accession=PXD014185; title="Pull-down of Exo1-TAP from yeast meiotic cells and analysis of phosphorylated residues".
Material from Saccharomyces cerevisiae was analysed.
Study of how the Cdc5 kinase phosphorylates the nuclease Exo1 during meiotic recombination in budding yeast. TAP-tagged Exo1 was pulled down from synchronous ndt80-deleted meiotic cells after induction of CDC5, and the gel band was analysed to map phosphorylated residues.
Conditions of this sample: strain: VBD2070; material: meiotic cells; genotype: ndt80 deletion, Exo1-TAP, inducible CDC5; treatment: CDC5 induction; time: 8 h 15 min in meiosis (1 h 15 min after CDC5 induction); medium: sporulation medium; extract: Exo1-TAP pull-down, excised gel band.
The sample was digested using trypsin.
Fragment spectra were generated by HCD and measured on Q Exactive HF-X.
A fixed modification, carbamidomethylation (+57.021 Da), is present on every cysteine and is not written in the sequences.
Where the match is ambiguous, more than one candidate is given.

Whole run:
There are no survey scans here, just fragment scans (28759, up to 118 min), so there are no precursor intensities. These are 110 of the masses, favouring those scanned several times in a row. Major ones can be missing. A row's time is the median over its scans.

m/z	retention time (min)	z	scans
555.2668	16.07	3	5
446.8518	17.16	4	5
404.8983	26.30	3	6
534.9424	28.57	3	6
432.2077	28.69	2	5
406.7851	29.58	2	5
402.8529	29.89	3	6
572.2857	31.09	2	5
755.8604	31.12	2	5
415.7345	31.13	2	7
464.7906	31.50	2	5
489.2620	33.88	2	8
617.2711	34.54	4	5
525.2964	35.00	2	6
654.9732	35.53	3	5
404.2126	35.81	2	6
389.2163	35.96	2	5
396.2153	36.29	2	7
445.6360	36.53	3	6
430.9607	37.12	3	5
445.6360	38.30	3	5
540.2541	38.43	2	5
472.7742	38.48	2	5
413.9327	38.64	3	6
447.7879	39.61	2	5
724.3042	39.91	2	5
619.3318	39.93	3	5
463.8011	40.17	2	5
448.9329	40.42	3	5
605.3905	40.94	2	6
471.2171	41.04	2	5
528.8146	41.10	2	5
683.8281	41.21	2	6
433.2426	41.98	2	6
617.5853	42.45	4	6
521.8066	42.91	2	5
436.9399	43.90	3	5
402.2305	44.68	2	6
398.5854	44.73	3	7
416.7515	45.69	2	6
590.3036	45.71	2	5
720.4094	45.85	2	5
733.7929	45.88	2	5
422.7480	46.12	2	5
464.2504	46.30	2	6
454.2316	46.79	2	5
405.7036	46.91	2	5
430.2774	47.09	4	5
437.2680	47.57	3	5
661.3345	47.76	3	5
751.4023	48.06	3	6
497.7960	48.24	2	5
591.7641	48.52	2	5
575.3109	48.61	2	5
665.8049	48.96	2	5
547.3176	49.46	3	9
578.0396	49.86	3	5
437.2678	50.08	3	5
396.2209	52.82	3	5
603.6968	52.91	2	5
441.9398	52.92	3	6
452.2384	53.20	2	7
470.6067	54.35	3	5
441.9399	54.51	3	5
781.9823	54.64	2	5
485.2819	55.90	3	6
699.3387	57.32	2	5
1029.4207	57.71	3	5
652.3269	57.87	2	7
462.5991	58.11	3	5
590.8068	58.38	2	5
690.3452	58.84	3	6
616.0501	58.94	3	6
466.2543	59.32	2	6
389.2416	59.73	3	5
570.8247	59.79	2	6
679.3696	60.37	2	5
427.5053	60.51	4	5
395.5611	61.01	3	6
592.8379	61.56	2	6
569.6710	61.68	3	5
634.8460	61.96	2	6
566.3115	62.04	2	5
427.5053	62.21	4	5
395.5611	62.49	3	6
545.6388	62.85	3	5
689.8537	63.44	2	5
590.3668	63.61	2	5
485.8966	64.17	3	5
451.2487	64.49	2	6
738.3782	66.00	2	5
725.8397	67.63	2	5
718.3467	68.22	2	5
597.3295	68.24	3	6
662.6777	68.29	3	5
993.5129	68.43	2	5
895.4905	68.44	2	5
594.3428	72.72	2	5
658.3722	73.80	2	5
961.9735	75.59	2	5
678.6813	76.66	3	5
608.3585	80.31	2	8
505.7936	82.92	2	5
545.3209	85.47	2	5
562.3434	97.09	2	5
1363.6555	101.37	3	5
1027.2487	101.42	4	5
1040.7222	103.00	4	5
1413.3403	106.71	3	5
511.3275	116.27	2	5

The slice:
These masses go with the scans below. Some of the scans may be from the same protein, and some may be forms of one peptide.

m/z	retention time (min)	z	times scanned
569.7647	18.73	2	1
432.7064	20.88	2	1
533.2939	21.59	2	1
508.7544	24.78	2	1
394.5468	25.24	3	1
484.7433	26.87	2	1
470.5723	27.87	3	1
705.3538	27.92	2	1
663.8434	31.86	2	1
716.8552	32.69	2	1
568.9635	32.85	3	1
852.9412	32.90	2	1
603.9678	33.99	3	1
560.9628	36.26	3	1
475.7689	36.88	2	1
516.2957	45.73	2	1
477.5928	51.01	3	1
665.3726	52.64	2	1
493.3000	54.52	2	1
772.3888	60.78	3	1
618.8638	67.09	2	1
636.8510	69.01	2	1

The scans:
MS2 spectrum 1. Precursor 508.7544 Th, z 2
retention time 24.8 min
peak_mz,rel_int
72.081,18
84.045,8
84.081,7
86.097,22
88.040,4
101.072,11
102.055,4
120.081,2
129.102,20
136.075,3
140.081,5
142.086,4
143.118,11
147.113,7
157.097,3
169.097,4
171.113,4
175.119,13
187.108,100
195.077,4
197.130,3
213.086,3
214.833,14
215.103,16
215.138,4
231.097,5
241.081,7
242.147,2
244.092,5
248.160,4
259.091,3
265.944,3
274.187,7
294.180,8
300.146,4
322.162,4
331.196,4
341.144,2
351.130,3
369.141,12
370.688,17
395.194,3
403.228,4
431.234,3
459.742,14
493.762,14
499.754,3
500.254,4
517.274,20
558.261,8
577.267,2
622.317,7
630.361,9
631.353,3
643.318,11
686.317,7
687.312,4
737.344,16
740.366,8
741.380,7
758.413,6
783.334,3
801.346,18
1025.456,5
ID: EEQINEVR (very strong)
Assigned peaks: 175.119 is y1, 274.187 is y2, 403.228 is y3, 517.274 is y4, 630.361 is y5, 758.413 is y6, 259.091 is b2, 500.254 is y4-NH3, 741.380 is y6-NH3, 241.081 is b2-H2O, 369.141 is b3-H2O, 102.055 is a1, 231.097 is a2, 499.754 is prec-H2O²⁺, 72.081 is imm V, 84.045 is imm E-H2O, 86.097 is imm L/I, 101.072 is imm Q

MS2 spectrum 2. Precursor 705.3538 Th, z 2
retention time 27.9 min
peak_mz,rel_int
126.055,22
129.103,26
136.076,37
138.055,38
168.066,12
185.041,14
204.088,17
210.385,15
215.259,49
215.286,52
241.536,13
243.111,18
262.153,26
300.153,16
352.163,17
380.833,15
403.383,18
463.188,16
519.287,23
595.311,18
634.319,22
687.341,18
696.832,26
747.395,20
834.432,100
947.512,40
ID: YGNQISIDKESR (very strong)
Assigned peaks: 262.153 is y2, 519.287 is y4, 634.319 is y5, 747.395 is y6, 834.432 is y7, 947.512 is y8, 595.311 is y10²⁺, 463.188 is b4, 696.832 is prec-NH3²⁺, 136.076 is imm Y

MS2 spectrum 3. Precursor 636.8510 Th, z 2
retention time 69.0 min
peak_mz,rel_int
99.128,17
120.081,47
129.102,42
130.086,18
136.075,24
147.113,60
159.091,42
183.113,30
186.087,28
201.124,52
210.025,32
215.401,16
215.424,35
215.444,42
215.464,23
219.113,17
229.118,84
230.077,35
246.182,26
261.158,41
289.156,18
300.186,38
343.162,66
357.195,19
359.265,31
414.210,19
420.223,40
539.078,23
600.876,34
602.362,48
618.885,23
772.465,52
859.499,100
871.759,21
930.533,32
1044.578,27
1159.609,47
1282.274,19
ID: IDNASGIGWLVK (very strong)
Assigned peaks: 147.113 is y1, 246.182 is y2, 359.265 is y3, 602.362 is y5, 772.465 is y7, 859.499 is y8, 930.533 is y9, 1044.578 is y10, 1159.609 is y11, 229.118 is b2, 343.162 is b3, 129.102 is y1-H2O, 130.086 is y1-NH3, 201.124 is a2, 186.087 is int. NA, 230.077 is int. DN, 414.210 is int. GIGW, 159.091 is imm W

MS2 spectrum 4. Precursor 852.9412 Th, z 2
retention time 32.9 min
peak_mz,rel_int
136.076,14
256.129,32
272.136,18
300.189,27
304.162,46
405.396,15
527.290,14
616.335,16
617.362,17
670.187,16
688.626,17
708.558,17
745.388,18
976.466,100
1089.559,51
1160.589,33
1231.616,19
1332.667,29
ID: VSSVTAAIGSSPTKDER (strong)
Assigned peaks: 304.162 is y2, 745.388 is y6, 976.466 is y9, 1089.559 is y10, 1160.589 is y11, 1231.616 is y12, 1332.667 is y13, 616.335 is b7, 256.129 is b3-H2O, 527.290 is b6-H2O

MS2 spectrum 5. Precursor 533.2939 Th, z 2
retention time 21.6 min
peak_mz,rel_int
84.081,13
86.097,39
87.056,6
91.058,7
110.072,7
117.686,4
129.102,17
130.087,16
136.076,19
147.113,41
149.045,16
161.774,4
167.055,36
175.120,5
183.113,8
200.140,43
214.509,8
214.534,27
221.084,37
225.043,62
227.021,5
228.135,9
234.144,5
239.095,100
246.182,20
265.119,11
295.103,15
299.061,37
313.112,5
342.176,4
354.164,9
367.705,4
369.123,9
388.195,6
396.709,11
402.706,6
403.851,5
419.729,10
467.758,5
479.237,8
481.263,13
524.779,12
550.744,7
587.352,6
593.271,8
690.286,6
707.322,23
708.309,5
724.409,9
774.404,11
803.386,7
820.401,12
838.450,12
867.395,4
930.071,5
ID: NLNHNNIVK (very strong)
Assigned peaks: 147.113 is y1, 246.182 is y2, 587.352 is y5, 724.409 is y6, 838.450 is y7, 419.729 is y7²⁺, 228.135 is b2, 342.176 is b3, 479.237 is b4, 593.271 is b5, 707.322 is b6, 354.164 is b6²⁺, 820.401 is b7, 129.102 is y1-H2O, 130.087 is y1-NH3, 467.758 is y8-NH3²⁺, 690.286 is b6-NH3, 803.386 is b7-NH3, 87.056 is a1, 200.140 is a2, 524.779 is prec-NH3²⁺, 84.081 is imm K-NH3, 86.097 is imm L/I, 110.072 is imm H

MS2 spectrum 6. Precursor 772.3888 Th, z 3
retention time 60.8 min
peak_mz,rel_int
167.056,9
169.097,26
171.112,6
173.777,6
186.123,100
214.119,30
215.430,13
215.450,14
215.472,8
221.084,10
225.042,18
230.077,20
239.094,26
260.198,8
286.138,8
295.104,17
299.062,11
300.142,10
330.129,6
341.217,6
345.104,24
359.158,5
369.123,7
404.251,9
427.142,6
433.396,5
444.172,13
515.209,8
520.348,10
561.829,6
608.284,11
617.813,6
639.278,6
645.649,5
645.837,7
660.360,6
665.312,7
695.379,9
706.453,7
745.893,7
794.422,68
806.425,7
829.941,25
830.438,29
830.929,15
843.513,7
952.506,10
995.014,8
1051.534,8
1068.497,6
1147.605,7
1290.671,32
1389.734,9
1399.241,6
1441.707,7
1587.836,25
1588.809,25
ID: NVNDDVAPTVGSSESHSVFLIK (strong)
Assigned peaks: 260.198 is y2, 520.348 is y4, 706.453 is y6, 843.513 is y7, 1290.671 is y12, 645.837 is y12²⁺, 1389.734 is y13, 695.379 is y13²⁺, 745.893 is y14²⁺, 1587.836 is y15, 794.422 is y15²⁺, 829.941 is y16²⁺, 1051.534 is y20²⁺, 214.119 is b2, 639.278 is b6-H2O, 186.123 is a2, 169.097 is int. AP, 171.112 is int. VA, 230.077 is int. ND, 286.138 is int. DVA, 330.129 is int. DDV, 345.104 is int. NDD, 444.172 is int. VNDD, 830.438 is y16²⁺ M+1

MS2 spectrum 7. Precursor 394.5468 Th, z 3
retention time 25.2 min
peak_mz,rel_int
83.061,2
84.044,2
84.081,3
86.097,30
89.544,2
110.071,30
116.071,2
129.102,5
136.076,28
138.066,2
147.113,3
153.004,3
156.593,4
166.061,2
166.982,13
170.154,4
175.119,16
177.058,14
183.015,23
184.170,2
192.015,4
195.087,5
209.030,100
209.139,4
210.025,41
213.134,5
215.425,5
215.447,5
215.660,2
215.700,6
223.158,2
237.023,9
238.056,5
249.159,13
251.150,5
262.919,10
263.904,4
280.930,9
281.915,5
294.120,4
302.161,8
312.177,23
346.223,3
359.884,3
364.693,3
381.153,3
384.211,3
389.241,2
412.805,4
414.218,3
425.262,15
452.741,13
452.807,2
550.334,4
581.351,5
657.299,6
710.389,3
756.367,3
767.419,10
ID: YLHGEGVIHR isolated at M+1 (very strong)
Assigned peaks: 175.119 is y1, 312.177 is y2, 156.593 is y2²⁺, 425.262 is y3, 213.134 is y3²⁺, 581.351 is y5, 710.389 is y6, 767.419 is y7, 384.211 is y7²⁺, 452.741 is y8²⁺, 302.161 is y8³⁺, 414.218 is b3, 657.299 is b6, 756.367 is b7, 249.159 is a2, 381.153 is int. HGEG, 84.044 is imm E-H2O, 86.097 is imm L/I, 110.071 is imm H, 136.076 is imm Y

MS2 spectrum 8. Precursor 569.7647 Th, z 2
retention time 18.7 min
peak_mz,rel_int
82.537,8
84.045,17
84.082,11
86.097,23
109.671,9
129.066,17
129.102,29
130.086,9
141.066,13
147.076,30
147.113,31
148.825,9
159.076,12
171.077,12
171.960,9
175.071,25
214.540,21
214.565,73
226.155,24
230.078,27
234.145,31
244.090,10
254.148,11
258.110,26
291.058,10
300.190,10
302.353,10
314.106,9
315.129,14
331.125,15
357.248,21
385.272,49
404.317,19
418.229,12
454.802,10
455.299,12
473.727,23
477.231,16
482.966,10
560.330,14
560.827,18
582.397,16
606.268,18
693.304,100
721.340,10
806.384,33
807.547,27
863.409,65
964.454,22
ID: SSTGLSENESK (very strong)
Assigned peaks: 147.113 is y1, 234.145 is y2, 477.231 is y4, 606.268 is y5, 693.304 is y6, 806.384 is y7, 863.409 is y8, 964.454 is y9, 175.071 is b2, 129.102 is y1-H2O, 130.086 is y1-NH3, 473.727 is y9-H2O²⁺, 258.110 is b3-H2O, 315.129 is b4-H2O, 147.076 is a2, 141.066 is int. TG-H2O, 159.076 is int. TG, 244.090 is int. EN, 331.125 is int. SEN, 84.045 is imm E-H2O, 84.082 is imm K-NH3, 86.097 is imm L/I

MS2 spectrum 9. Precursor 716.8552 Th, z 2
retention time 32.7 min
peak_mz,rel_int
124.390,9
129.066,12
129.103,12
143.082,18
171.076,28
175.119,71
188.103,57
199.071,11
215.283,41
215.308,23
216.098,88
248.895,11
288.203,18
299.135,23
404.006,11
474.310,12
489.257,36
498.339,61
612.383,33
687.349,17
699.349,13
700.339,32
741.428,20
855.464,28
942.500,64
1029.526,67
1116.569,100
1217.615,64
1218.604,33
ID: NTTSSSNENPILR (very strong)
Assigned peaks: 175.119 is y1, 288.203 is y2, 498.339 is y4, 612.383 is y5, 741.428 is y6, 855.464 is y7, 942.500 is y8, 1029.526 is y9, 1116.569 is y10, 1217.615 is y11, 216.098 is b2, 199.071 is b2-NH3, 299.135 is b3-H2O, 188.103 is a2

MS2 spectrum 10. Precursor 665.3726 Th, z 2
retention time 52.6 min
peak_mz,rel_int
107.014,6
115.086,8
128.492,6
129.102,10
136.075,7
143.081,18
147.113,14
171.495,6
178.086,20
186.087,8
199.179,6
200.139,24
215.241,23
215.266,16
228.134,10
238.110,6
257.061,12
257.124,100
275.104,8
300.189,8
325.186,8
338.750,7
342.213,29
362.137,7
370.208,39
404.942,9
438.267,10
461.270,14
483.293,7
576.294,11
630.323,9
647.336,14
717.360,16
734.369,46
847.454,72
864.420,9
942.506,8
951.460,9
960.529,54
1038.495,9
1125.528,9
ID: AANILLSADNTVK (very strong)
Assigned peaks: 147.113 is y1, 461.270 is y4, 576.294 is y5, 647.336 is y6, 734.369 is y7, 847.454 is y8, 960.529 is y9, 143.081 is b2, 257.124 is b3, 370.208 is b4, 483.293 is b5, 129.102 is y1-H2O, 115.086 is a2, 342.213 is a4, 186.087 is int. AN, 200.139 is int. NI-CO, 228.134 is int. NI

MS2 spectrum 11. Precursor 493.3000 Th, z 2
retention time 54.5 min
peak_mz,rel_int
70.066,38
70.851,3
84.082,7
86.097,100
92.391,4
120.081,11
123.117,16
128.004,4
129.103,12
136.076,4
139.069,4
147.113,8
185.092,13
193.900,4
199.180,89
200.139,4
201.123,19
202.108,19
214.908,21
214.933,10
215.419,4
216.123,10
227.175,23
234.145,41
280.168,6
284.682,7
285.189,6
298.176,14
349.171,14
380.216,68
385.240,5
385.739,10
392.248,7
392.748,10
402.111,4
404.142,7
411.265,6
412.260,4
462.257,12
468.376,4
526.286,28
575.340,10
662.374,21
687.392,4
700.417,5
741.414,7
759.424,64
ID: ILPSLIDSK (very strong)
Assigned peaks: 147.113 is y1, 234.145 is y2, 349.171 is y3, 462.257 is y4, 575.340 is y5, 662.374 is y6, 759.424 is y7, 380.216 is y7²⁺, 227.175 is b2, 129.103 is y1-H2O, 741.414 is y7-H2O, 199.180 is a2, 185.092 is int. PS, 201.123 is int. SL, 280.168 is int. LPS-H2O, 298.176 is int. LPS, 526.286 is int. PSLID, 70.066 is imm P, 84.082 is imm K-NH3, 86.097 is imm L/I

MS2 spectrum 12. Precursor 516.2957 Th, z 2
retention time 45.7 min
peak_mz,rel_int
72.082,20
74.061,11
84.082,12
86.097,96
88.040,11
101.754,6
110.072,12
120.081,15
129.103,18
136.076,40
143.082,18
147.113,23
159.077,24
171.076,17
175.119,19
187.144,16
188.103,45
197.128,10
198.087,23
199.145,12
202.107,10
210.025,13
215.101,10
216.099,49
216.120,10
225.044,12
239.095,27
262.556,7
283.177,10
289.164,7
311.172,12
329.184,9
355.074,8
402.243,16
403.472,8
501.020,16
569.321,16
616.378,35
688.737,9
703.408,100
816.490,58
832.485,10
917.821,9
ID: NTLSTIINR (strong)
Assigned peaks: 175.119 is y1, 289.164 is y2, 402.243 is y3, 616.378 is y5, 703.408 is y6, 816.490 is y7, 216.099 is b2, 329.184 is b3, 198.087 is b2-H2O, 311.172 is b3-H2O, 188.103 is a2, 74.061 is imm T, 86.097 is imm L/I

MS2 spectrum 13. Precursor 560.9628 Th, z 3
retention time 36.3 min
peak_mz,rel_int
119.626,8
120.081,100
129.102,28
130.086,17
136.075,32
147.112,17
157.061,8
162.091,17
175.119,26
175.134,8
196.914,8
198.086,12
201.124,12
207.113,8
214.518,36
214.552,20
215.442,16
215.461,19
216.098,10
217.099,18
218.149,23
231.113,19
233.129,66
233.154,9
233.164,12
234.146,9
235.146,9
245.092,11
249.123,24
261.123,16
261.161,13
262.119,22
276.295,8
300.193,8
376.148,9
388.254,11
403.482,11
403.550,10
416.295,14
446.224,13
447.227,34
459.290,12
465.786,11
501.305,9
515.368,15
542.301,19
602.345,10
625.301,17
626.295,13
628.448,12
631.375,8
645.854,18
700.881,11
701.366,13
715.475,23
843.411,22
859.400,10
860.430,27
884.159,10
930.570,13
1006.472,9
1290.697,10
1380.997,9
ID: FNQSSDASQSLVIKR isolated at M+1 (very strong)
Assigned peaks: 175.119 is y1, 416.295 is y3, 515.368 is y4, 628.448 is y5, 715.475 is y6, 930.570 is y8, 465.786 is y8²⁺, 501.305 is y9²⁺, 602.345 is y11²⁺, 1290.697 is y12, 645.854 is y12²⁺, 262.119 is b2, 700.881 is y13-H2O²⁺, 701.366 is y13-NH3²⁺, 245.092 is b2-NH3, 300.193 is int. SLV, 120.081 is imm F

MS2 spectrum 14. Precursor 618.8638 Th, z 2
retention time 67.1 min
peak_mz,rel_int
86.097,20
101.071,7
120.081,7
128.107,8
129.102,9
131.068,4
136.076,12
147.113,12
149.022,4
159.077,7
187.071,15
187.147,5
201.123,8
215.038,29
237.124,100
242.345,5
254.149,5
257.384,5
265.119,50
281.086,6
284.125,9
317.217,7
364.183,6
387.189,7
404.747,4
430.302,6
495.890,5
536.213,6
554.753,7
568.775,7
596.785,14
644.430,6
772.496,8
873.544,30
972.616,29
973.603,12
ID: TYVTQTLLGLK (very strong)
Assigned peaks: 147.113 is y1, 317.217 is y3, 430.302 is y4, 644.430 is y6, 772.496 is y7, 873.544 is y8, 972.616 is y9, 265.119 is b2, 364.183 is b3, 129.102 is y1-H2O, 237.124 is a2, 201.123 is int. VT, 86.097 is imm L/I, 101.071 is imm Q, 136.076 is imm Y

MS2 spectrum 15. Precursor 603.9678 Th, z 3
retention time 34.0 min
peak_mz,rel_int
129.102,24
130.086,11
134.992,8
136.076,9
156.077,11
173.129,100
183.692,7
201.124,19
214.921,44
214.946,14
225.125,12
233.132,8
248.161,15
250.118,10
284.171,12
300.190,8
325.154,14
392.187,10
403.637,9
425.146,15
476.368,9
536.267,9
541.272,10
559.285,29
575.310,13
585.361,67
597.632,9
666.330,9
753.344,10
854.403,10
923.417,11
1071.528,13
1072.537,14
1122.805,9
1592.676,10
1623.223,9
ID: SINYM(+15.99)ITTNDDKIHK isolated at M+1 (moderate)
Assigned peaks: 284.171 is y2, 1071.528 is y9, 536.267 is y9²⁺, 666.330 is y11²⁺, 201.124 is b2, 129.102 is y1-H2O, 130.086 is y1-NH3, 923.417 is b8-NH3, 173.129 is a2, 597.632 is prec-H2O³⁺, 425.146 is int. NYM(+15.99), 136.076 is imm Y, 1072.537 is y9 M+1

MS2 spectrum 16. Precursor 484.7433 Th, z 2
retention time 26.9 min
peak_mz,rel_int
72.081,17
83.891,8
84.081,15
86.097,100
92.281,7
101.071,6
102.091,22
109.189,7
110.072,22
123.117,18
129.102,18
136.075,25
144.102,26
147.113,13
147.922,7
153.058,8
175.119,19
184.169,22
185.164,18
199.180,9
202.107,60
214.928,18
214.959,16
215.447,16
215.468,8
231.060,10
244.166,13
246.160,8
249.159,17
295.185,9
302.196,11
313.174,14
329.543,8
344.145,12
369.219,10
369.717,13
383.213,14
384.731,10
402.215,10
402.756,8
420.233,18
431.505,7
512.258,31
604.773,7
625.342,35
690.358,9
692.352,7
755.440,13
ID: DDIIEHAR (very strong)
Assigned peaks: 175.119 is y1, 246.160 is y2, 383.213 is y3, 512.258 is y4, 625.342 is y5, 313.174 is y5²⁺, 369.717 is y6²⁺, 231.060 is b2, 344.145 is b3, 86.097 is imm L/I, 110.072 is imm H

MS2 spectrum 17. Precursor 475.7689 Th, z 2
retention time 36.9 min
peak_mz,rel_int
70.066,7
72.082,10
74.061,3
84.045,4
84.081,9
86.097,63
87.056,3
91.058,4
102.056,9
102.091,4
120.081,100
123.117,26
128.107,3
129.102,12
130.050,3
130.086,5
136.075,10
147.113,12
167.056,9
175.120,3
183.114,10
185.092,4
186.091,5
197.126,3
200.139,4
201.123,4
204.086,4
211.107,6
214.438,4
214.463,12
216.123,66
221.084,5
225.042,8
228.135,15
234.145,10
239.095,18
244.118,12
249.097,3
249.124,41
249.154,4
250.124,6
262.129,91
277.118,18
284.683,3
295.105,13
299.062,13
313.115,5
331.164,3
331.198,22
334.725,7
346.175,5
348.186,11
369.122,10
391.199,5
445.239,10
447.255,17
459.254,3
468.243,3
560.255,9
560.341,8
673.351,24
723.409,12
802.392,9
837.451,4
ID: LNYLVNSK (very strong)
Assigned peaks: 147.113 is y1, 234.145 is y2, 348.186 is y3, 447.255 is y4, 560.341 is y5, 723.409 is y6, 837.451 is y7, 228.135 is b2, 391.199 is b3, 129.102 is y1-H2O, 130.086 is y1-NH3, 331.164 is y3-NH3, 211.107 is b2-NH3, 200.139 is a2, 72.082 is imm V, 84.081 is imm K-NH3, 86.097 is imm L/I, 87.056 is imm N, 136.075 is imm Y

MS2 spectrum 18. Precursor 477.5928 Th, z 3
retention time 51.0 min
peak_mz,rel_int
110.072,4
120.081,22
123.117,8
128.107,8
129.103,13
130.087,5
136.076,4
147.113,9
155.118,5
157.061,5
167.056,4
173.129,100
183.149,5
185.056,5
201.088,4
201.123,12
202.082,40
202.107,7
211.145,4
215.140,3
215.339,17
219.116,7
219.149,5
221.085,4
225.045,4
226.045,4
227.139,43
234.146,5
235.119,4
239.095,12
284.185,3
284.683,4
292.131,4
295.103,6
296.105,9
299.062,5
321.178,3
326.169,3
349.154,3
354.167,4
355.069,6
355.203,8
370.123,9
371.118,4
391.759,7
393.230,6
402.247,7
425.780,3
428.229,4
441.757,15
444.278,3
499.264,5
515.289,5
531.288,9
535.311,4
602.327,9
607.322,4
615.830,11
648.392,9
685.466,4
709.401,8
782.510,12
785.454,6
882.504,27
ID: SISNFPHLTISSK (very strong)
Assigned peaks: 147.113 is y1, 234.146 is y2, 321.178 is y3, 535.311 is y5, 648.392 is y6, 785.454 is y7, 393.230 is y7²⁺, 882.504 is y8, 441.757 is y8²⁺, 515.289 is y9²⁺, 615.830 is y11²⁺, 201.123 is b2, 499.264 is b9²⁺, 129.103 is y1-H2O, 130.087 is y1-NH3, 607.322 is y11-NH3²⁺, 173.129 is a2, 202.082 is int. SN, 215.140 is int. LT, 235.119 is int. PH, 349.154 is int. SNF, 110.072 is imm H, 120.081 is imm F

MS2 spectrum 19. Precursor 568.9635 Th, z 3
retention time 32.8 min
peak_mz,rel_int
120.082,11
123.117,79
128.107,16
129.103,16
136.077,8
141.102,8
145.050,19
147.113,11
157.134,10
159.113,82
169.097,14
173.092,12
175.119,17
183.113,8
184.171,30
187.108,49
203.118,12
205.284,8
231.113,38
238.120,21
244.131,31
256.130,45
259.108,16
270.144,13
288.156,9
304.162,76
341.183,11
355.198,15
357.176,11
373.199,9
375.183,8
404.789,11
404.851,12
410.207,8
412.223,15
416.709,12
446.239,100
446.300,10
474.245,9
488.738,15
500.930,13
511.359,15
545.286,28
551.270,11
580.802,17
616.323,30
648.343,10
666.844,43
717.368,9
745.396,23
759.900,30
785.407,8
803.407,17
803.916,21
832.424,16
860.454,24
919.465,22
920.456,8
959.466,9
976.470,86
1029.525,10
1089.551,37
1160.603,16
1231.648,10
Same neutral mass as scan 4, in a different charge state and at about the same time. The peaks in common include scan 4's b7, y2, y6, y9, y10 and y11.
ID: VSSVTAAIGSSPTKDER (very strong)
Assigned peaks: 175.119 is y1, 304.162 is y2, 648.343 is y5, 745.396 is y6, 373.199 is y6²⁺, 832.424 is y7, 416.709 is y7²⁺, 919.465 is y8, 976.470 is y9, 488.738 is y9²⁺, 1089.551 is y10, 1160.603 is y11, 580.802 is y11²⁺, 1231.648 is y12, 666.844 is y13²⁺, 759.900 is y15²⁺, 803.407 is y16²⁺, 187.108 is b2, 545.286 is b6, 616.323 is b7, 169.097 is b2-H2O, 256.130 is b3-H2O, 355.198 is b4-H2O, 159.113 is a2, 173.092 is int. TA, 244.131 is int. KD, 270.144 is int. SVT-H2O, 288.156 is int. SVT, 803.916 is y16²⁺ M+1

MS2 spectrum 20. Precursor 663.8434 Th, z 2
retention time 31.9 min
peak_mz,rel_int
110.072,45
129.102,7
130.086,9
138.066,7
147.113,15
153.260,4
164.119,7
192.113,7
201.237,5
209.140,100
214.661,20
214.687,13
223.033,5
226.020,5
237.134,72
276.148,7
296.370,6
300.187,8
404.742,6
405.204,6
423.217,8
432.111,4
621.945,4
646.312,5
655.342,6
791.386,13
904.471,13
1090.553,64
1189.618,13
ID: HVWINSTENVK (very strong)
Assigned peaks: 147.113 is y1, 791.386 is y7, 904.471 is y8, 1090.553 is y9, 1189.618 is y10, 237.134 is b2, 423.217 is b3, 129.102 is y1-H2O, 130.086 is y1-NH3, 405.204 is b3-H2O, 209.140 is a2, 110.072 is imm H

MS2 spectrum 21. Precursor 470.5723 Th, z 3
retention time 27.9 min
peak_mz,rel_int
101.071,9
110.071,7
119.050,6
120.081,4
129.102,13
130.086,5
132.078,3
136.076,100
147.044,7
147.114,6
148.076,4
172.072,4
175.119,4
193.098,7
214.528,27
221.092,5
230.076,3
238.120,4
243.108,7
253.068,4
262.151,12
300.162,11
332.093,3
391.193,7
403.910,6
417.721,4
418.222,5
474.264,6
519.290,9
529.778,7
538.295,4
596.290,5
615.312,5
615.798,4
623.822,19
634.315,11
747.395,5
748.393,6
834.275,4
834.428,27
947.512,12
The same neutral mass as scan 2, in a different charge state and at about the same time. Shared peaks include scan 2's y2, y4, y5, y6, y7 and y8.
ID: YGNQISIDKESR (very strong)
Assigned peaks: 175.119 is y1, 262.151 is y2, 391.193 is y3, 519.290 is y4, 634.315 is y5, 747.395 is y6, 834.428 is y7, 417.721 is y7²⁺, 947.512 is y8, 474.264 is y8²⁺, 538.295 is y9²⁺, 623.822 is y11²⁺, 221.092 is b2, 529.778 is y9-NH3²⁺, 615.312 is y11-NH3²⁺, 193.098 is a2, 172.072 is int. GN, 243.108 is int. NQ, 101.071 is imm Q, 136.076 is imm Y

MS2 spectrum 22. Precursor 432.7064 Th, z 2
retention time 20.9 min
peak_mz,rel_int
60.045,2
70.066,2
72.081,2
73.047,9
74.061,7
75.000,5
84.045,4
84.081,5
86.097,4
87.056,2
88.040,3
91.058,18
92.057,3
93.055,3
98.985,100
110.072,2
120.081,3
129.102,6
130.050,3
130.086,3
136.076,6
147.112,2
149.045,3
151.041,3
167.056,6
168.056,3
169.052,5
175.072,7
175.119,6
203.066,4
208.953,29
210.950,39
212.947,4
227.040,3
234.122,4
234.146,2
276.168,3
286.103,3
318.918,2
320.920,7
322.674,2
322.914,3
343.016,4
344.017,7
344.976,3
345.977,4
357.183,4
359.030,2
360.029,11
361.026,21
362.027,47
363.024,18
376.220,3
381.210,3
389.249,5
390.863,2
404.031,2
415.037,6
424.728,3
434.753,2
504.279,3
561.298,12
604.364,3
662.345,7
ID: DSTGDITR (strong)
Assigned peaks: 175.119 is y1, 276.168 is y2, 389.249 is y3, 504.279 is y4, 561.298 is y5, 662.345 is y6, 203.066 is b2, 322.674 is y6-H2O²⁺, 286.103 is b3-H2O, 88.040 is a1, 175.072 is a2, 60.045 is imm S, 74.061 is imm T, 86.097 is imm L/I

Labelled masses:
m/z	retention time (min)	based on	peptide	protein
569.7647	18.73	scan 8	SSTGLSENESK	CDC15
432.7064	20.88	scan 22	DSTGDITR	SEC5
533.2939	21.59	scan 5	NLNHNNIVK	CDC15
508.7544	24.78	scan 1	EEQINEVR	SEC5
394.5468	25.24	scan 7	YLHGEGVIHR isolated at M+1	CDC15
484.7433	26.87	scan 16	DDIIEHAR	SEC2
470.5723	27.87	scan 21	YGNQISIDKESR	SEC5
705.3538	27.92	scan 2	YGNQISIDKESR	SEC5
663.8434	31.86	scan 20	HVWINSTENVK	CDC15
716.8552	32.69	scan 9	NTTSSSNENPILR	SEC5
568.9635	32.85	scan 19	VSSVTAAIGSSPTKDER	CDC15
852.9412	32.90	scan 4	VSSVTAAIGSSPTKDER	CDC15
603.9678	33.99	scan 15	SINYM(+15.99)ITTNDDKIHK isolated at M+1 (uncertain)	CDC15, if the peptide is right
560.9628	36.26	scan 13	FNQSSDASQSLVIKR isolated at M+1	SEC5
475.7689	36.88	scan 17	LNYLVNSK	SEC5
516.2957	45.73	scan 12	NTLSTIINR	SEC5
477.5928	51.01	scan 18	SISNFPHLTISSK	CDC15
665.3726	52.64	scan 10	AANILLSADNTVK	CDC15
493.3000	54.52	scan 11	ILPSLIDSK	CDC15
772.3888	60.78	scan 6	NVNDDVAPTVGSSESHSVFLIK	CDC15
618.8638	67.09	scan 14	TYVTQTLLGLK	CDC15
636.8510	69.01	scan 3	IDNASGIGWLVK	SEC2

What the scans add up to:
- Scans 1, 2, 9, 12, 13, 17, 21 and 22: 7 peptides of Exocyst complex component SEC5 (SEC5, P89102). These scans cover residues 57-68, 102-109, 269-283, 344-356, 529-536, 567-574 and 630-638 of its 971 residues.
- Scans 3 and 16: 2 peptides of Rab guanine nucleotide exchange factor SEC2 (SEC2, P17065). These scans cover residues 263-274 and 342-349 of its 759 residues.
- Scans 4, 5, 6, 7, 8, 10, 11, 14, 18, 19 and 20: 10 peptides of Cell division control protein 15 (CDC15, P27636). These scans cover residues 76-84, 114-145, 149-161, 269-279, 508-516, 596-608, 743-764 and 936-952 of its 974 residues. Scan 15 may belong here too.